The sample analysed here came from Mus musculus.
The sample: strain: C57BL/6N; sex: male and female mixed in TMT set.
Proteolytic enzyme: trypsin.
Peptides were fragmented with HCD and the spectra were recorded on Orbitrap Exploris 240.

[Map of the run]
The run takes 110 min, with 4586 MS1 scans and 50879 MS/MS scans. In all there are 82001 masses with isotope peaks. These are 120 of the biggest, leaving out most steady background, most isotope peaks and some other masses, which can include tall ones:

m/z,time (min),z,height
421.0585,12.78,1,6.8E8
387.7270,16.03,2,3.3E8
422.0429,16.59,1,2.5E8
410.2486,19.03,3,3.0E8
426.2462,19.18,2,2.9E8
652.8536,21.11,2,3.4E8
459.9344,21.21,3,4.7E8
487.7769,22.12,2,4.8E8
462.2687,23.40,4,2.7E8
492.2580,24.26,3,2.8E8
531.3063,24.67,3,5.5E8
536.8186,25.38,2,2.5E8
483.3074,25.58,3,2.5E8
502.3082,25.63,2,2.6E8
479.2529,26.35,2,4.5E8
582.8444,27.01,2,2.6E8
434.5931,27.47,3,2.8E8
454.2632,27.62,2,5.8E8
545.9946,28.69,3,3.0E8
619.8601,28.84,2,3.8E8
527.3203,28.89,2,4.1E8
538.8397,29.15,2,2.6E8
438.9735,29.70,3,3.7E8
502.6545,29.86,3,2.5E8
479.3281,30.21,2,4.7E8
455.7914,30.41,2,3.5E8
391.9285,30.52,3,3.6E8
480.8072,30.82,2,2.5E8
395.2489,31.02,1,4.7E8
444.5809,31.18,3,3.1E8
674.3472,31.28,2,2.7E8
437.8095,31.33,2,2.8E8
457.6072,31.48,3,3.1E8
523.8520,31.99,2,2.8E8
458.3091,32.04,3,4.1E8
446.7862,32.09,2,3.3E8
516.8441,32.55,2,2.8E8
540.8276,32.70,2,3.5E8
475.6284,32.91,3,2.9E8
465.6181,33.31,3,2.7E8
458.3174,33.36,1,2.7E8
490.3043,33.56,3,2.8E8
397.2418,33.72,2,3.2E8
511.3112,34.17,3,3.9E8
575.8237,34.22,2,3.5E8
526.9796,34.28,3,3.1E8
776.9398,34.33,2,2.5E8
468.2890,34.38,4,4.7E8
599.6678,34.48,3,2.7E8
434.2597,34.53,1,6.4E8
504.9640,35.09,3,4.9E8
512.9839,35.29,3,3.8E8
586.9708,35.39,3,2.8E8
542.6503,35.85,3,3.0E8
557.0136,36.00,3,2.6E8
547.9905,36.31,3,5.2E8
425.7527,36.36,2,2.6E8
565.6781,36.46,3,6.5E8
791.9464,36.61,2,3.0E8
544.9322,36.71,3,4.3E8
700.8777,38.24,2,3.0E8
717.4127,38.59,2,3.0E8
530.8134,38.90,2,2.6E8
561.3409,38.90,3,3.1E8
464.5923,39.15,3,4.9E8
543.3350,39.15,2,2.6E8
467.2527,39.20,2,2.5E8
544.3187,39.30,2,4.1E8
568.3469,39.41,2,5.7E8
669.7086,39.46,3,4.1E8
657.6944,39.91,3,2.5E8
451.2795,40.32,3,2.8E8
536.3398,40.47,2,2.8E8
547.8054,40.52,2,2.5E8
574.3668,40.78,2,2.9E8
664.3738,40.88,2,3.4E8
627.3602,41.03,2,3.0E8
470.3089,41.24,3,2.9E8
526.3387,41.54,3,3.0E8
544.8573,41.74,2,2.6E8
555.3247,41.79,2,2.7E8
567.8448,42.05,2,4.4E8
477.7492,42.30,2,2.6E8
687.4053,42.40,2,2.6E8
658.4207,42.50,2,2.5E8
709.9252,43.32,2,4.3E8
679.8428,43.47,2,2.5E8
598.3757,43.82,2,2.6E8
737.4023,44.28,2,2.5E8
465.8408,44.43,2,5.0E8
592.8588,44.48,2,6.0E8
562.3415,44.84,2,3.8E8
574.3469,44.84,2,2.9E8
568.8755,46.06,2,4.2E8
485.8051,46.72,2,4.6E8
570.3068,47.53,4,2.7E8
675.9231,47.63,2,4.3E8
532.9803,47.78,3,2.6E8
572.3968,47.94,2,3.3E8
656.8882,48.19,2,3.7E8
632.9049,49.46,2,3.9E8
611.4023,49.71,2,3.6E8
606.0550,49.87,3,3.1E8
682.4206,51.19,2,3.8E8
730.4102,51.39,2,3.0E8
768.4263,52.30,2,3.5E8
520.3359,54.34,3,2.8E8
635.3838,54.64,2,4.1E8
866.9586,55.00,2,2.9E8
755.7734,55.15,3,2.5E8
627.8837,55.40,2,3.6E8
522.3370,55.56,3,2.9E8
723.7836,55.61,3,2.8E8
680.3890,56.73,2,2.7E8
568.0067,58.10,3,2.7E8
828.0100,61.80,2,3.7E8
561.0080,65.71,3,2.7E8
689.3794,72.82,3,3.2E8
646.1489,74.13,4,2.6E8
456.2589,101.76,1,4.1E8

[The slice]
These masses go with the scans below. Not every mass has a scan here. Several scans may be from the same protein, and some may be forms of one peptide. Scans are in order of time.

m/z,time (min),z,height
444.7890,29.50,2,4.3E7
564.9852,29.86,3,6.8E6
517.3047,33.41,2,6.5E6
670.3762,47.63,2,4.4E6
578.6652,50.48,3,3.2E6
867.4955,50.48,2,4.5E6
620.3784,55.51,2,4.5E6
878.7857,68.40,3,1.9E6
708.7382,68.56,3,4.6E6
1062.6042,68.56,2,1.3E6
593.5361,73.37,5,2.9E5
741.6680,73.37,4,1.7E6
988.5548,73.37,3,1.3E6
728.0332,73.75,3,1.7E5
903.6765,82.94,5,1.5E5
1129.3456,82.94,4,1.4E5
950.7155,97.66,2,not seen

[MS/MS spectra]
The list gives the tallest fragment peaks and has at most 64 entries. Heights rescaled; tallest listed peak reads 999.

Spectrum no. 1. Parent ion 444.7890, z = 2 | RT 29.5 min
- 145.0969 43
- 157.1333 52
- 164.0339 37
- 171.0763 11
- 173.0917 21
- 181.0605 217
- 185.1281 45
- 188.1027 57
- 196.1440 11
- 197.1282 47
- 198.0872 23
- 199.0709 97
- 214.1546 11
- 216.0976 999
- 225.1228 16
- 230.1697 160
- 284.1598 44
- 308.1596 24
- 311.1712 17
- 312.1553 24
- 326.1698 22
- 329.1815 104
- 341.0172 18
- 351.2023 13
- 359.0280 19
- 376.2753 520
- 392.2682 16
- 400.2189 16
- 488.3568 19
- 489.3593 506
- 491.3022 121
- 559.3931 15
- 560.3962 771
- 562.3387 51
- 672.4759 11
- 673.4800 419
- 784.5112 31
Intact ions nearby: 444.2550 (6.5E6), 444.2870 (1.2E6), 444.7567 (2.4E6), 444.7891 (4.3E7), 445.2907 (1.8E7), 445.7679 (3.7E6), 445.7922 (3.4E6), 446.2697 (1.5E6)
Putative peptide: TLGGALK[TMT6plex]
Confidence: probable
Labelled peaks: 157.1333: int AL-CO, 185.1281: int AL, 197.1282: b2-H2O, 230.1697: cleaved tag, 311.1712: b4-H2O, 329.1815: b4, 376.2753: y1, 400.2189: b5, 489.3593: y2, 560.3962: y3

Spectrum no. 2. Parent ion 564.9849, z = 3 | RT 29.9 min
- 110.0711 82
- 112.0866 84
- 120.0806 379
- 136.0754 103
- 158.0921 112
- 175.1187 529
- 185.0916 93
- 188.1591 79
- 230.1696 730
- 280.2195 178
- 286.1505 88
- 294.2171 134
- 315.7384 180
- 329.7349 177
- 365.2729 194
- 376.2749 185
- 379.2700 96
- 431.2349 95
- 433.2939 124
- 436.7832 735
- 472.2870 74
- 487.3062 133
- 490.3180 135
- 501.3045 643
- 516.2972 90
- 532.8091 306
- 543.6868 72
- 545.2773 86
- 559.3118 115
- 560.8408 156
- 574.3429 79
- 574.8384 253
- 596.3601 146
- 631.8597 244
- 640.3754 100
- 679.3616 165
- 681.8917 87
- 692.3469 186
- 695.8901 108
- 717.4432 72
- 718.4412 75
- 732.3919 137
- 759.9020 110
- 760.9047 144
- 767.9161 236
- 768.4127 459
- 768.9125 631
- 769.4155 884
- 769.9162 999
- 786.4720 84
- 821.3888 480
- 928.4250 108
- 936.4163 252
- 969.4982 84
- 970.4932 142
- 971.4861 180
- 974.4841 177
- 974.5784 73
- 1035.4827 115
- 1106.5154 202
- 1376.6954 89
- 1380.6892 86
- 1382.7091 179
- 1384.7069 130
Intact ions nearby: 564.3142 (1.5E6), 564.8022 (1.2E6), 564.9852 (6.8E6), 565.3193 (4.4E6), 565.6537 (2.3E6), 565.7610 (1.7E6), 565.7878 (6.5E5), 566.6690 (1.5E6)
Putative peptide: [TMT6plex]-K[TMT6plex]AVDEFNQQR
Confidence: confident
Labelled peaks: 112.0866: immonium R-NH3, 120.0806: immonium F, 158.0921: y1-NH3, 175.1187: y1, 230.1696: cleaved tag, 286.1505: y2-NH3, 294.2171: b1^2+, 329.7349: b2^2+, 379.2700: b3^2+, 431.2349: y3, 436.7832: b4^2+, 501.3045: b5^2+, 545.2773: y4, 559.3118: prec-NH3^3+, 574.8384: b6^2+, 631.8597: b7^2+, 692.3469: y5, 695.8901: b8^2+, 821.3888: y6, 936.4163: y7, 1035.4827: y8, 1106.5154: y9

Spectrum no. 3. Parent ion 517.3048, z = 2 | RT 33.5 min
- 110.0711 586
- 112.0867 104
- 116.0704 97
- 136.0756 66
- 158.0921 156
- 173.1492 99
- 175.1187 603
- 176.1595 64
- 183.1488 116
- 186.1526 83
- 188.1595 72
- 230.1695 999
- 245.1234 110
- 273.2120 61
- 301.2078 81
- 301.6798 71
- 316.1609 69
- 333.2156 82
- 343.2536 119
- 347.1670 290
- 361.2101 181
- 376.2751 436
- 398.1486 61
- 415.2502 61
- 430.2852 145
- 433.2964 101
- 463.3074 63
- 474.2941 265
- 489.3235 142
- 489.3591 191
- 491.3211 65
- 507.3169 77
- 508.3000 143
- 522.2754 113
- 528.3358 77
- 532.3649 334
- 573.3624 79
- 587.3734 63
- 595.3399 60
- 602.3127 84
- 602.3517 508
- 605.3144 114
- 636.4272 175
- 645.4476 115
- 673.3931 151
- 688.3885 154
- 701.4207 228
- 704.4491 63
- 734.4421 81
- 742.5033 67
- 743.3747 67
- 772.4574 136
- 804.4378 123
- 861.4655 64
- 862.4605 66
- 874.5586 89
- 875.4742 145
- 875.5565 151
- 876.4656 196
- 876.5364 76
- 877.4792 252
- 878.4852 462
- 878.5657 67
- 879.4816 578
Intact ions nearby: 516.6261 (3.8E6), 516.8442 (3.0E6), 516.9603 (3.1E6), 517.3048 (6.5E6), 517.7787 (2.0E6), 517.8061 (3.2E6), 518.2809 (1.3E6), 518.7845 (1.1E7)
Putative peptide: [TMT6plex]-MIQVASR
Confidence: probable
Labelled peaks: 112.0867: immonium R-NH3, 158.0921: y1-NH3, 175.1187: y1, 230.1695: cleaved tag, 245.1234: y2-NH3, 316.1609: y3-NH3, 333.2156: a1, 361.2101: b1, 474.2941: b2, 508.3000: prec-H2O^2+, 602.3517: b3, 673.3931: y6, 701.4207: b4, 772.4574: b5

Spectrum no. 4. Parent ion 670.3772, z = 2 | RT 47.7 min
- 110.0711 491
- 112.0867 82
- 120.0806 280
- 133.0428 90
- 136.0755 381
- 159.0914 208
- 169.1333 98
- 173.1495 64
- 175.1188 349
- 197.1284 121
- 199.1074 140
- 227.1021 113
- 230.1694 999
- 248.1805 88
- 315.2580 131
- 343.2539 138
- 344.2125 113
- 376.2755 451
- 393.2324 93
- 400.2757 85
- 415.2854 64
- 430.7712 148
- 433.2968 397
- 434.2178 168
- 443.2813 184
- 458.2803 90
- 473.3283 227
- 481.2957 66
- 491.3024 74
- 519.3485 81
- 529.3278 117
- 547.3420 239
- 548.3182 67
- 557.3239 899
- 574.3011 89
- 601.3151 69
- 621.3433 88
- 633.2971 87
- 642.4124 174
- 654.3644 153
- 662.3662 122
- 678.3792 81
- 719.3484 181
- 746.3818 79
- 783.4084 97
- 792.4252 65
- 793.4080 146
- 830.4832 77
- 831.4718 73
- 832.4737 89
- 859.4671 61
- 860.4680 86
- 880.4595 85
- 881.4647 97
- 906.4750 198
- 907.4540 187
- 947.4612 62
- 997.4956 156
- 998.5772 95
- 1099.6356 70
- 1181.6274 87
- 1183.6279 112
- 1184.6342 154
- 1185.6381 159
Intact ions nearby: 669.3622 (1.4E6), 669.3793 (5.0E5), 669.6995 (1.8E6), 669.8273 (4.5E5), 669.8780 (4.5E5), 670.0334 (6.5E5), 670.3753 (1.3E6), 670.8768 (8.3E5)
Putative peptide: [TMT6plex]-IGFMNN[Deamidated]GK[TMT6plex]
Confidence: confident
Labelled peaks: 120.0806: immonium F, 230.1694: cleaved tag, 315.2580: a1, 343.2539: b1, 376.2755: y1, 400.2757: b2, 415.2854: y2-H2O, 433.2968: y2, 519.3485: a3, 529.3278: b3-H2O, 547.3420: b3, 548.3182: y3, 662.3662: y4, 678.3792: b4, 792.4252: b5, 793.4080: y5, 907.4540: b6, 997.4956: y7

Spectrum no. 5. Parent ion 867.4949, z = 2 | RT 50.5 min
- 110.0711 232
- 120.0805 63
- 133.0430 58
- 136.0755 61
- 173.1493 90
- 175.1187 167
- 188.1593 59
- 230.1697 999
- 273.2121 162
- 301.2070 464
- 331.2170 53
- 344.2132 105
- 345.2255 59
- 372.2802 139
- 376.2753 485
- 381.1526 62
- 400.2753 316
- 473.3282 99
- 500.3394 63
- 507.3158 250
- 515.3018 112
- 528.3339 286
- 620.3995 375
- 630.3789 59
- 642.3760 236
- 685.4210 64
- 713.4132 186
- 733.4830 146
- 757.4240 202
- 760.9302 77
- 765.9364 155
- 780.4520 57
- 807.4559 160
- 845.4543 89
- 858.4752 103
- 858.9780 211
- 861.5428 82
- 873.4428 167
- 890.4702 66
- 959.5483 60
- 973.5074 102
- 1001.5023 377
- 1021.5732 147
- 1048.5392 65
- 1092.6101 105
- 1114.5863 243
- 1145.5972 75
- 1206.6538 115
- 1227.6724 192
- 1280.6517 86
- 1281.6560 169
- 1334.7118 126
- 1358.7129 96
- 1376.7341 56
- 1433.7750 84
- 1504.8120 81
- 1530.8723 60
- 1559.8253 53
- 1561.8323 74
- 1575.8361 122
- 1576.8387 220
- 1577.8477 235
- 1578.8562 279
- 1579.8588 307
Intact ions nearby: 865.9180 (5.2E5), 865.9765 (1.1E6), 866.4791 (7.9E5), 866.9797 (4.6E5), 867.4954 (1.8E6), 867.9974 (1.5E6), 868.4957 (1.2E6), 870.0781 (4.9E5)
Putative peptide: [TMT6plex]-AVQNAC[Carbamidomethyl]QILMK[TMT6plex]
Confidence: confident
Labelled peaks: 133.0430: immonium C(cam), 230.1697: cleaved tag, 273.2121: a1, 301.2070: b1, 372.2802: a2, 376.2753: y1, 400.2753: b2, 500.3394: a3, 507.3158: y2, 528.3339: b3, 620.3995: y3, 642.3760: b4, 685.4210: a5, 713.4132: b5, 733.4830: y4, 845.4543: a6, 858.9780: prec-NH3^2+, 861.5428: y5, 873.4428: b6, 973.5074: a7, 1001.5023: b7, 1021.5732: y6, 1092.6101: y7, 1114.5863: b8, 1206.6538: y8, 1227.6724: b9, 1334.7118: y9, 1358.7129: b10, 1433.7750: y10

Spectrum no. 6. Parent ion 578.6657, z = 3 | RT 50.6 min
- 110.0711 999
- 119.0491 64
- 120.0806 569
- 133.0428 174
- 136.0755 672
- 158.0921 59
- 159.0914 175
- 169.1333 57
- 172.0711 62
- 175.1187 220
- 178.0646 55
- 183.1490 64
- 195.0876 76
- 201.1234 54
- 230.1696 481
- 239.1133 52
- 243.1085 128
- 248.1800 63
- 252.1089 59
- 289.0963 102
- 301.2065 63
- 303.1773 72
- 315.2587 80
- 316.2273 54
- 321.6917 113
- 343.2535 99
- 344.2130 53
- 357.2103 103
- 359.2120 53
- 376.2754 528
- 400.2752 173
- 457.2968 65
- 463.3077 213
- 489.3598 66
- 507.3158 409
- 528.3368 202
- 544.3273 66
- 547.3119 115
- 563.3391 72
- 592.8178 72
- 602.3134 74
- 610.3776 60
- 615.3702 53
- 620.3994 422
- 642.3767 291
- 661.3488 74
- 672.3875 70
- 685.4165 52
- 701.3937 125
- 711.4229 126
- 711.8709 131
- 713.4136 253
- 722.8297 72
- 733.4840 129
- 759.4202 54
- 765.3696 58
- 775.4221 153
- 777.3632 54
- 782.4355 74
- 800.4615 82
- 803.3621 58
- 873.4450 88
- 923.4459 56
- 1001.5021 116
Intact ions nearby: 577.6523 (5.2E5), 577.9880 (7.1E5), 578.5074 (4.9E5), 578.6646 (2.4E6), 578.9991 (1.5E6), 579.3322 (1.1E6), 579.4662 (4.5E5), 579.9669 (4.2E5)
The same neutral mass as scan 5, in a different charge state and at about the same time. Recurring here: that scan's b4, b5, b6, b7, y1, y2, y3 and y4.
Putative peptide: [TMT6plex]-AVQNAC[Carbamidomethyl]QILMK[TMT6plex]
Confidence: confident
Labelled peaks: 133.0428: immonium C(cam), 230.1696: cleaved tag, 301.2065: b1, 376.2754: y1, 400.2752: b2, 507.3158: y2, 528.3368: b3, 620.3994: y3, 642.3767: b4, 685.4165: a5, 713.4136: b5, 733.4840: y4, 873.4450: b6, 1001.5021: b7
Further peaks fit a co-eluting peptide: [TMT6plex]-NISQSFTNFSK[TMT6plex] (3+), giving 457.2968: b2, 463.3077: y2, 544.3273: b3, 610.3776: y3, 672.3875: b4, 759.4202: b5

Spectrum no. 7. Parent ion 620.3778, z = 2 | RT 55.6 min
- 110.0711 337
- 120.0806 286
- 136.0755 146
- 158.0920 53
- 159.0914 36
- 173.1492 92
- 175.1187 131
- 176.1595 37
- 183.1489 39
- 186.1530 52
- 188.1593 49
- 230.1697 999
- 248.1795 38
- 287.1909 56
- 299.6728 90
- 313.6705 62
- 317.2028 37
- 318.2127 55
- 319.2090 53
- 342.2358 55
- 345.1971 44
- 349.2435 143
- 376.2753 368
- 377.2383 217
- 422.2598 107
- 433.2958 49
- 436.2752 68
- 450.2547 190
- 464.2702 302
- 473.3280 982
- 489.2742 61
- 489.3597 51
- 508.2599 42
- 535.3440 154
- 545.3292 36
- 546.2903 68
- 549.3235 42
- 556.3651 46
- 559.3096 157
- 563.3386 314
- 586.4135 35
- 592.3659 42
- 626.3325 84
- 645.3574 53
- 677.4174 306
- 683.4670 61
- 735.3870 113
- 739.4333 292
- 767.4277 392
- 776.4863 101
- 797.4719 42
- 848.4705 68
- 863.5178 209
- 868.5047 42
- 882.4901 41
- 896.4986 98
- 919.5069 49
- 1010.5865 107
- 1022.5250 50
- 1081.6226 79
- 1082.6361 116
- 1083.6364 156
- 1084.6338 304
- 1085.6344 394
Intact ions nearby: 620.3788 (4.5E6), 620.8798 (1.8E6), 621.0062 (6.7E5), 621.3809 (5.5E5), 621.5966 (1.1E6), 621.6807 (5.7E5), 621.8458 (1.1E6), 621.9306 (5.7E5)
Putative peptide: [TMT6plex]-FSVGFPK[TMT6plex]
Confidence: probable
Labelled peaks: 120.0806: immonium F, 230.1697: cleaved tag, 349.2435: a1, 376.2753: y1, 377.2383: b1, 436.2752: a2, 464.2702: b2, 473.3280: y2, 535.3440: a3, 545.3292: b3-H2O, 563.3386: b3, 677.4174: y4, 739.4333: a5, 767.4277: b5, 776.4863: y5, 863.5178: y6

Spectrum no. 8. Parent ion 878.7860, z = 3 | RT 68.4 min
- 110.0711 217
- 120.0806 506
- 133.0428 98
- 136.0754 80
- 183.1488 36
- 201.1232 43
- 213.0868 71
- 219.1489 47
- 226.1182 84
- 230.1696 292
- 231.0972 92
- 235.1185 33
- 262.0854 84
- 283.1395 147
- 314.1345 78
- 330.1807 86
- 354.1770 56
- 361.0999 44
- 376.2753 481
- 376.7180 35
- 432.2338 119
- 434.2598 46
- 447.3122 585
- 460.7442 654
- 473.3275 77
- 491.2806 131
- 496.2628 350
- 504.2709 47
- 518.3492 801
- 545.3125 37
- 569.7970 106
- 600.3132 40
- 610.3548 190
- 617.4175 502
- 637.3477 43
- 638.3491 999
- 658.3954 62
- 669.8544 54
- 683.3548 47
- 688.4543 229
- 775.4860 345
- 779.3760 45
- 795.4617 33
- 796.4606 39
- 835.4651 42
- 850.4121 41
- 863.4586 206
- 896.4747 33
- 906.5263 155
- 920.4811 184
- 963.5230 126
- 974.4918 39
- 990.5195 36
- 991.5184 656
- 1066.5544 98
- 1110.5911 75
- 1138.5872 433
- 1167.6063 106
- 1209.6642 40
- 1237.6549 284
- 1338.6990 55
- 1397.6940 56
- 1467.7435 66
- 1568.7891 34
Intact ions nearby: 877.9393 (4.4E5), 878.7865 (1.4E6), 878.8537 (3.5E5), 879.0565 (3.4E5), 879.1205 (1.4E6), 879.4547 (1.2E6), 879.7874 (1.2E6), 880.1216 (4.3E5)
Putative peptide: [TMT6plex]-GFGFPQGAFVTETC[Carbamidomethyl]MSAVAAK[TMT6plex]
Confidence: confident
Labelled peaks: 120.0806: immonium F, 133.0428: immonium C(cam), 201.1232: int VT, 213.0868: int TE-H2O, 226.1182: int PQ, 230.1696: cleaved tag, 231.0972: int TE, 262.0854: int TC[Carbamidomethyl], 283.1395: int PQG, 354.1770: int PQGA, 376.2753: y1, 434.2598: b2, 447.3122: y2, 491.2806: b3, 518.3492: y3, 600.3132: int PQGAFV, 610.3548: a4, 617.4175: y4, 638.3491: b4, 688.4543: y5, 775.4860: y6, 835.4651: a6, 863.4586: b6, 906.5263: y7, 920.4811: b7, 963.5230: a8, 974.4918: b8-NH3, 991.5184: b8, 1066.5544: y8, 1110.5911: a9, 1138.5872: b9, 1167.6063: y9, 1209.6642: a10, 1237.6549: b10, 1338.6990: b11, 1397.6940: y11, 1467.7435: b12, 1568.7891: b13

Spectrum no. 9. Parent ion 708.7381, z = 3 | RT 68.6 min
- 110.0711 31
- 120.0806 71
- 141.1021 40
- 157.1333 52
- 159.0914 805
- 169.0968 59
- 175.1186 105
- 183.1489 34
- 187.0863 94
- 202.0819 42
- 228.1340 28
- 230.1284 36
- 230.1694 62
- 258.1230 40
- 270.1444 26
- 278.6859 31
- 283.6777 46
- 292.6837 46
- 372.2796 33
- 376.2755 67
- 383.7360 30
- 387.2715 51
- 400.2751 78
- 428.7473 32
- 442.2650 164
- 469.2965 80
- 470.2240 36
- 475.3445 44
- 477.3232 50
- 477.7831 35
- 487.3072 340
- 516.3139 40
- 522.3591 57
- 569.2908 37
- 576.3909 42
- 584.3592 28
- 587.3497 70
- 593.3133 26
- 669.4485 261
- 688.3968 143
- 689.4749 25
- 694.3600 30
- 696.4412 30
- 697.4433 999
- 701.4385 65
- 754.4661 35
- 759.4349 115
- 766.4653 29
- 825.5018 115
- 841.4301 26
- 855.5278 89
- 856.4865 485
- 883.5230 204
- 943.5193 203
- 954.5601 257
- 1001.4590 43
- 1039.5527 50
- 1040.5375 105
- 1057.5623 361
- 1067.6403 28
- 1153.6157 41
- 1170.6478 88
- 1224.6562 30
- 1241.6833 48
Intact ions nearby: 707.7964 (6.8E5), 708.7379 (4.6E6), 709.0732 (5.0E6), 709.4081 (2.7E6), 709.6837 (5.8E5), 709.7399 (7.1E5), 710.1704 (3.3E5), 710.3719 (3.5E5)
Putative peptide: [TMT6plex]-GLSPIWAINSPATAEVIR
Confidence: confident
Labelled peaks: 141.1021: int PA-CO, 159.0914: immonium W, 169.0968: int PA, 175.1186: y1, 202.0819: int NS, 228.1340: int IN, 230.1284: int WA-CO, 230.1694: cleaved tag, 258.1230: int WA, 270.1444: int PAT, 372.2796: a2, 387.2715: y3, 400.2751: b2, 428.7473: y8^2+, 469.2965: b3-H2O, 470.2240: int PATAE, 487.3072: b3, 516.3139: y4, 569.2908: int PATAEV, 584.3592: b4, 587.3497: y5, 669.4485: a5, 688.3968: y6, 697.4433: b5, 759.4349: y7, 855.5278: a6, 856.4865: y8, 883.5230: b6, 943.5193: y9, 954.5601: b7, 1039.5527: y10-H2O, 1040.5375: y10-NH3, 1057.5623: y10, 1067.6403: b8, 1153.6157: y11-NH3, 1170.6478: y11, 1224.6562: y12-NH3, 1241.6833: y12

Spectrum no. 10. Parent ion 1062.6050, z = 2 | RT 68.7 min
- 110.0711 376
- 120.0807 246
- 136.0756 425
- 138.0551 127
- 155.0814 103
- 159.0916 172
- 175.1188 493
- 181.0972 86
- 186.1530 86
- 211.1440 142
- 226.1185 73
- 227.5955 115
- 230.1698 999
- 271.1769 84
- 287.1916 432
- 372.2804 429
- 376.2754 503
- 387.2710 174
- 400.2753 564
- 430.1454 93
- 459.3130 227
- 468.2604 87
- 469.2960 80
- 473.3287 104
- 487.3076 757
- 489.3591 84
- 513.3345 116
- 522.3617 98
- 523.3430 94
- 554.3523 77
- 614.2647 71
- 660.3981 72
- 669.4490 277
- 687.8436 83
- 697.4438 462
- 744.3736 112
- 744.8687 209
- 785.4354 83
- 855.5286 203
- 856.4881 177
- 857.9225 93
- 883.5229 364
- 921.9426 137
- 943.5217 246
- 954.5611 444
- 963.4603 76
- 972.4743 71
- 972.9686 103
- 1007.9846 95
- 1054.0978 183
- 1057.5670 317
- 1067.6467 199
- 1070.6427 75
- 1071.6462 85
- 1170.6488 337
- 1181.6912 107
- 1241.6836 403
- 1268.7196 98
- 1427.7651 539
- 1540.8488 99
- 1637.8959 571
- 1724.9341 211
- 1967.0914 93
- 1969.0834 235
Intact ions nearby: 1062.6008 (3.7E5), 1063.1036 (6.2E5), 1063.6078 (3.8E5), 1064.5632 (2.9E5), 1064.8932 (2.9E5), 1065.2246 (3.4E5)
Same neutral mass as scan 9, in a different charge state and at about the same time. The peaks in common include scan 9's b8, y1, y3, y8, y9, y10, y11 and y12.
Putative peptide: [TMT6plex]-GLSPIWAINSPATAEVIR
Confidence: confident
Labelled peaks: 159.0916: immonium W, 175.1188: y1, 211.1440: int PI, 230.1698: cleaved tag, 271.1769: y2-NH3, 287.1916: b1, 372.2804: a2, 387.2710: y3, 400.2753: b2, 459.3130: a3, 468.2604: int PIWA, 469.2960: b3-H2O, 487.3076: b3, 669.4490: a5, 697.4438: b5, 855.5286: a6, 856.4881: y8, 883.5229: b6, 943.5217: y9, 954.5611: b7, 1054.0978: prec-NH3^2+, 1057.5670: y10, 1067.6467: b8, 1170.6488: y11, 1181.6912: b9, 1241.6836: y12, 1268.7196: b10, 1427.7651: y13, 1540.8488: y14, 1637.8959: y15, 1724.9341: y16

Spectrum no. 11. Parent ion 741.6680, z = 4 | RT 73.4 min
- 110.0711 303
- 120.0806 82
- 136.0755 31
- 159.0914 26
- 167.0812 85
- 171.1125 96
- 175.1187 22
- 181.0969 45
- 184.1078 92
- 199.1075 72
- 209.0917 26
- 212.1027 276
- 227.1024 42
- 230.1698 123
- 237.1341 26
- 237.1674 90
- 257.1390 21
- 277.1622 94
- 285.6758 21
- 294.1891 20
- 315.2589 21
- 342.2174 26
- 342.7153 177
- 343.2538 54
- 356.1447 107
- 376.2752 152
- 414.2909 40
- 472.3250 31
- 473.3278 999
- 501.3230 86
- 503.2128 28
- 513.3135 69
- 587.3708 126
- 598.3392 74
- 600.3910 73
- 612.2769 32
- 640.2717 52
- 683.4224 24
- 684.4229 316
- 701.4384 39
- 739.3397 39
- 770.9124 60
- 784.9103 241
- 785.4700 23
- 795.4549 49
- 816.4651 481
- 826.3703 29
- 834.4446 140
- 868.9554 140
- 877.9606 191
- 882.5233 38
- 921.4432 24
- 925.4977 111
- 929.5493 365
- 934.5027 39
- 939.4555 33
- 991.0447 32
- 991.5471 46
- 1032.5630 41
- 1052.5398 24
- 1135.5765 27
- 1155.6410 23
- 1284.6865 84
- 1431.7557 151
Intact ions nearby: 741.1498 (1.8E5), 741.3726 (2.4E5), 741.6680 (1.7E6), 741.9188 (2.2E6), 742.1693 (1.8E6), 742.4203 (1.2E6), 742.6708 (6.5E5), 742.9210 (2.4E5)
Putative peptide: [TMT6plex]-IASVTDIPEEFHVSLLTPTPNPK[TMT6plex]
Confidence: confident
Labelled peaks: 110.0711: immonium H, 120.0806: immonium F, 171.1125: int TP-CO, 181.0969: int TP-H2O, 184.1078: int PN-CO, 199.1075: int TP, 209.0917: int PE-H2O, 212.1027: int PN, 227.1024: int PE, 230.1698: cleaved tag, 237.1341: int HV, 237.1674: y2^2+, 285.6758: y3-NH3^2+, 294.1891: y3^2+, 315.2589: a1, 342.7153: y4^2+, 343.2538: b1, 356.1447: int PEE, 376.2752: y1, 414.2909: b2, 473.3278: y2, 501.3230: b3, 503.2128: int PEEF, 587.3708: y3, 600.3910: b4, 640.2717: int PEEFH, 683.4224: b5-H2O, 684.4229: y4, 701.4384: b5, 739.3397: int PEEFHV, 784.9103: b12^2+, 785.4700: y5, 816.4651: b6, 834.4446: b13^2+, 868.9554: b14-H2O^2+, 877.9606: b14^2+, 882.5233: y6, 925.4977: b15-H2O^2+, 929.5493: b7, 934.5027: b15^2+, 991.0447: b16^2+, 991.5471: b16^2+ M+1, 1032.5630: b17-H2O^2+, 1155.6410: b9, 1284.6865: b10, 1431.7557: b11

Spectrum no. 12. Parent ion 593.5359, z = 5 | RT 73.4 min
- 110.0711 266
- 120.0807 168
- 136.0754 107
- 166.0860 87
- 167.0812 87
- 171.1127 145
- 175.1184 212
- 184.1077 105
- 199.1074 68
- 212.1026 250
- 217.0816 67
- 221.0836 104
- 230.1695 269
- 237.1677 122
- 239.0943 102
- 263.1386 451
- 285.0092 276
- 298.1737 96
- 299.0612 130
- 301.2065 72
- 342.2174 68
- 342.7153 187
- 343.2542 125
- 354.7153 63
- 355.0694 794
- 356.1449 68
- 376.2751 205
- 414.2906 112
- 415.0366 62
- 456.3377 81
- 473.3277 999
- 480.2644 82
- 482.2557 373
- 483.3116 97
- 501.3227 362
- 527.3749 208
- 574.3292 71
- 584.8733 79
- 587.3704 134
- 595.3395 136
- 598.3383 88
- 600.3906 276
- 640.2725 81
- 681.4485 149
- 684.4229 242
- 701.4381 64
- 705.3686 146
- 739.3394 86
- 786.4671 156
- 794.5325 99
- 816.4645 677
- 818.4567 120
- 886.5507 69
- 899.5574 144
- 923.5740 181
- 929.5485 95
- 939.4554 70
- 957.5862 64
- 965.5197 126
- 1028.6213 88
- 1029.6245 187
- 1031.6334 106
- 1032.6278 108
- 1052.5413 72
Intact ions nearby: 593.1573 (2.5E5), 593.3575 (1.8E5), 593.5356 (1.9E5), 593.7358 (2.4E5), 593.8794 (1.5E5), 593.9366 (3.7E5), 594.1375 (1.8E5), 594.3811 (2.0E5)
Same neutral mass as scan 11, at another charge and at about the same time. Shared peaks include that scan's b6, b7, y1, y2, y2^2+, y3, y4 and y4^2+.
Putative peptide: [TMT6plex]-IASVTDIPEEFHVSLLTPTPNPK[TMT6plex]
Confidence: confident
Labelled peaks: 110.0711: immonium H, 120.0807: immonium F, 230.1695: cleaved tag, 237.1677: y2^2+, 342.7153: y4^2+, 343.2542: b1, 356.1449: int PEE, 376.2751: y1, 414.2906: b2, 473.3277: y2, 483.3116: b3-H2O, 501.3227: b3, 587.3704: y3, 600.3906: b4, 640.2725: int PEEFH, 684.4229: y4, 701.4381: b5, 739.3394: int PEEFHV, 816.4645: b6, 929.5485: b7
Further peaks fit a co-eluting peptide: [TMT6plex]-DHILLFNDAHFLMASLGAR (4+), giving 175.1184: y1, 482.2557: b2, 574.3292: y6, 595.3395: b3, 705.3686: y7, 818.4567: y8, 965.5197: y9

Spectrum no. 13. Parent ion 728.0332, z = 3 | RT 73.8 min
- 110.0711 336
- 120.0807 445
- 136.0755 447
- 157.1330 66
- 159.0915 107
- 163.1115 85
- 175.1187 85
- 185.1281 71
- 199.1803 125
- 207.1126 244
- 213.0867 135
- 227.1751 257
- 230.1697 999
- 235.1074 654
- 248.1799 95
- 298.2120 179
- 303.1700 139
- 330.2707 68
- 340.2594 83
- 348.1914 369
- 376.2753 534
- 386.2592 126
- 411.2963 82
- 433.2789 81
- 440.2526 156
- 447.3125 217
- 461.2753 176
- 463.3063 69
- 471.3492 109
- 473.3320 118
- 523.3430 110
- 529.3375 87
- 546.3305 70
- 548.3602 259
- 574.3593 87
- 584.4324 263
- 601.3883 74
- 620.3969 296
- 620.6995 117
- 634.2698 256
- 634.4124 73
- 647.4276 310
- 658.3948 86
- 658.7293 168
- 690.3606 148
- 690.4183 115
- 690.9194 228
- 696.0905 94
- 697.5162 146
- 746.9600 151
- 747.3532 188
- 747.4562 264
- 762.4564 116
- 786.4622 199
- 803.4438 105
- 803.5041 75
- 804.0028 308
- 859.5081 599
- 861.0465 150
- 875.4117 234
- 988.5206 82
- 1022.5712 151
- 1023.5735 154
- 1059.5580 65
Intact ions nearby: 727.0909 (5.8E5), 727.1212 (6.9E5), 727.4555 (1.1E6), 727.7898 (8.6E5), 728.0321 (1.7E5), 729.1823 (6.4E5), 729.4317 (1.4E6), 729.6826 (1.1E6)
Putative peptide: [TMT6plex]-DEC[Carbamidomethyl]LQFTANALALAMER
Confidence: probable
Labelled peaks: 120.0807: immonium F, 175.1187: y1, 230.1697: cleaved tag, 634.2698: b3, 690.3606: y6, 747.3532: b4, 803.4438: y7, 875.4117: b5, 988.5206: y9, 1059.5580: y10

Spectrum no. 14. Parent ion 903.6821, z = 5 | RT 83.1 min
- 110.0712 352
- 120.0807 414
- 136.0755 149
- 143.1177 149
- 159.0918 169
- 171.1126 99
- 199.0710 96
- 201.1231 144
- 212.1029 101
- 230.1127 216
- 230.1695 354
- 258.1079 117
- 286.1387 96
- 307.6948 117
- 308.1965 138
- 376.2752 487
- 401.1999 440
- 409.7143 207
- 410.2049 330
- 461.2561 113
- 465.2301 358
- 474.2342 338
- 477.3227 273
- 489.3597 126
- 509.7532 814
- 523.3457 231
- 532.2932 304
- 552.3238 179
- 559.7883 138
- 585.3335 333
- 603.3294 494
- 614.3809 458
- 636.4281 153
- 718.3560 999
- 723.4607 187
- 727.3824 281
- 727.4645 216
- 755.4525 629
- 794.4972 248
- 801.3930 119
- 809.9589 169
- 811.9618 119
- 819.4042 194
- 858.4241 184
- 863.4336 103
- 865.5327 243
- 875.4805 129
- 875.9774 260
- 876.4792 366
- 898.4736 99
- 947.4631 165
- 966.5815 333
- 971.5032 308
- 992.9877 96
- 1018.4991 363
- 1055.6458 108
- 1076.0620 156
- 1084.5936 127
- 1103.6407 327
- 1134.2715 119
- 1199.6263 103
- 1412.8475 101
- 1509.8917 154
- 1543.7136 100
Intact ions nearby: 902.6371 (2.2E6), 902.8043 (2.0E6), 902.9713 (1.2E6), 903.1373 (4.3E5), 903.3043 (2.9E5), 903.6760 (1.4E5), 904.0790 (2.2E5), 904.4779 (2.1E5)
Putative peptide: [TMT6plex]-SGSAADTQAVADAVTYQLGFHSIELNEPPLVHTAASLFK[TMT6plex]
Confidence: probable
Labelled peaks: 110.0712: immonium H, 120.0807: immonium F, 136.0755: immonium Y, 143.1177: int AV-CO, 171.1126: int AV, 201.1231: int VT, 212.1029: int TQ-H2O, 230.1127: int TQ, 230.1695: cleaved tag, 258.1079: int AAD, 286.1387: int VAD, 308.1965: int PPL, 376.2752: y1, 461.2561: b3, 523.3457: y2, 532.2932: b4, 552.3238: y8^2+, 603.3294: b5, 636.4281: y3, 718.3560: b6, 723.4607: y4, 755.4525: y12^2+, 794.4972: y5, 801.3930: b7-H2O, 819.4042: b7, 865.5327: y6, 947.4631: b8, 966.5815: y7, 1018.4991: b9, 1103.6407: y8, 1412.8475: y11, 1509.8917: y12

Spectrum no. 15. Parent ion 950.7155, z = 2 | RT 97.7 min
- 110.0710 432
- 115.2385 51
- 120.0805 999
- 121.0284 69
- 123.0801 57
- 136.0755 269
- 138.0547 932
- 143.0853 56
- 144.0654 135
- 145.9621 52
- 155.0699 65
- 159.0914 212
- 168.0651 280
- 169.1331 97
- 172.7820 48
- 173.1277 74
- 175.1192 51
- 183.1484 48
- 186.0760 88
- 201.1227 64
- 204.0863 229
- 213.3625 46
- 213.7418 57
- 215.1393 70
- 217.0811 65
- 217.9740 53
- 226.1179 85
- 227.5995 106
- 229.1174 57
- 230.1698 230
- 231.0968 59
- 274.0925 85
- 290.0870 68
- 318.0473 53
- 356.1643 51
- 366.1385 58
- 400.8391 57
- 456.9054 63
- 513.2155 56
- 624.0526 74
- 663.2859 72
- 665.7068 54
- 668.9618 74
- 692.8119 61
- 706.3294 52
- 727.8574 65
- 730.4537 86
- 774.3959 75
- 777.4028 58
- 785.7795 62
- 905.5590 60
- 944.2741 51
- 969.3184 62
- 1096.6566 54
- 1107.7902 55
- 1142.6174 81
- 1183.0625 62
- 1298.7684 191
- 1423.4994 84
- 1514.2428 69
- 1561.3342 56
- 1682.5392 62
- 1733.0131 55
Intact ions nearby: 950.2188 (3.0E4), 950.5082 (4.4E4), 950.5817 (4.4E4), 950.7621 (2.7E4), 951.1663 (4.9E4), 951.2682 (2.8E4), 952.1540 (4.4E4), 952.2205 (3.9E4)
Putative peptide: no confident match

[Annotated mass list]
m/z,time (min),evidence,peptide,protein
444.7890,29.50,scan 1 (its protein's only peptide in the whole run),TLGGALK[TMT6plex],Pgghg (rests on one peptide)
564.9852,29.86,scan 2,[TMT6plex]-K[TMT6plex]AVDEFNQQR,Aox3
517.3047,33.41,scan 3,[TMT6plex]-MIQVASR,Aox3 (or a close relative)
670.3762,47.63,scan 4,[TMT6plex]-IGFMNN[Deamidated]GK[TMT6plex],Aox3
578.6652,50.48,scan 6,[TMT6plex]-AVQNAC[Carbamidomethyl]QILMK[TMT6plex],Aox3
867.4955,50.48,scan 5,[TMT6plex]-AVQNAC[Carbamidomethyl]QILMK[TMT6plex],Aox3
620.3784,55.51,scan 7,[TMT6plex]-FSVGFPK[TMT6plex],Aox3
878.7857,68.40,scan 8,[TMT6plex]-GFGFPQGAFVTETC[Carbamidomethyl]MSAVAAK[TMT6plex],Aox3
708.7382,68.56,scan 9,[TMT6plex]-GLSPIWAINSPATAEVIR,Aox3
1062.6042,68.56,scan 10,[TMT6plex]-GLSPIWAINSPATAEVIR,Aox3
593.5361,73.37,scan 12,[TMT6plex]-IASVTDIPEEFHVSLLTPTPNPK[TMT6plex],Aox3
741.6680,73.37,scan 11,[TMT6plex]-IASVTDIPEEFHVSLLTPTPNPK[TMT6plex],Aox3
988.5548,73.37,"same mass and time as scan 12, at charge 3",[TMT6plex]-IASVTDIPEEFHVSLLTPTPNPK[TMT6plex],Aox3
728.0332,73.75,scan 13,[TMT6plex]-DEC[Carbamidomethyl]LQFTANALALAMER,Psmb6
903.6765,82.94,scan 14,[TMT6plex]-SGSAADTQAVADAVTYQLGFHSIELNEPPLVHTAASLFK[TMT6plex],Psmb6
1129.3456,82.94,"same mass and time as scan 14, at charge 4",[TMT6plex]-SGSAADTQAVADAVTYQLGFHSIELNEPPLVHTAASLFK[TMT6plex],Psmb6
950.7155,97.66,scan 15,unassigned,-

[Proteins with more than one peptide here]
- Scans 2, 3, 4, 5, 6, 7, 8, 9, 10, 11 and 12: 8 peptides of Aldehyde oxidase 3 (Aox3, G3X982). These scans cover residues 853-860, 918-938, 987-996, 1010-1016, 1051-1057, 1094-1104, 1234-1256 and 1291-1308 of its 1335 residues. 1 of the peptides could also come from a close relative.
- Scans 13 and 14: 2 peptides of Proteasome subunit beta type-6 (Psmb6, Q60692). These scans cover residues 79-117 and 183-199 of its 238 residues.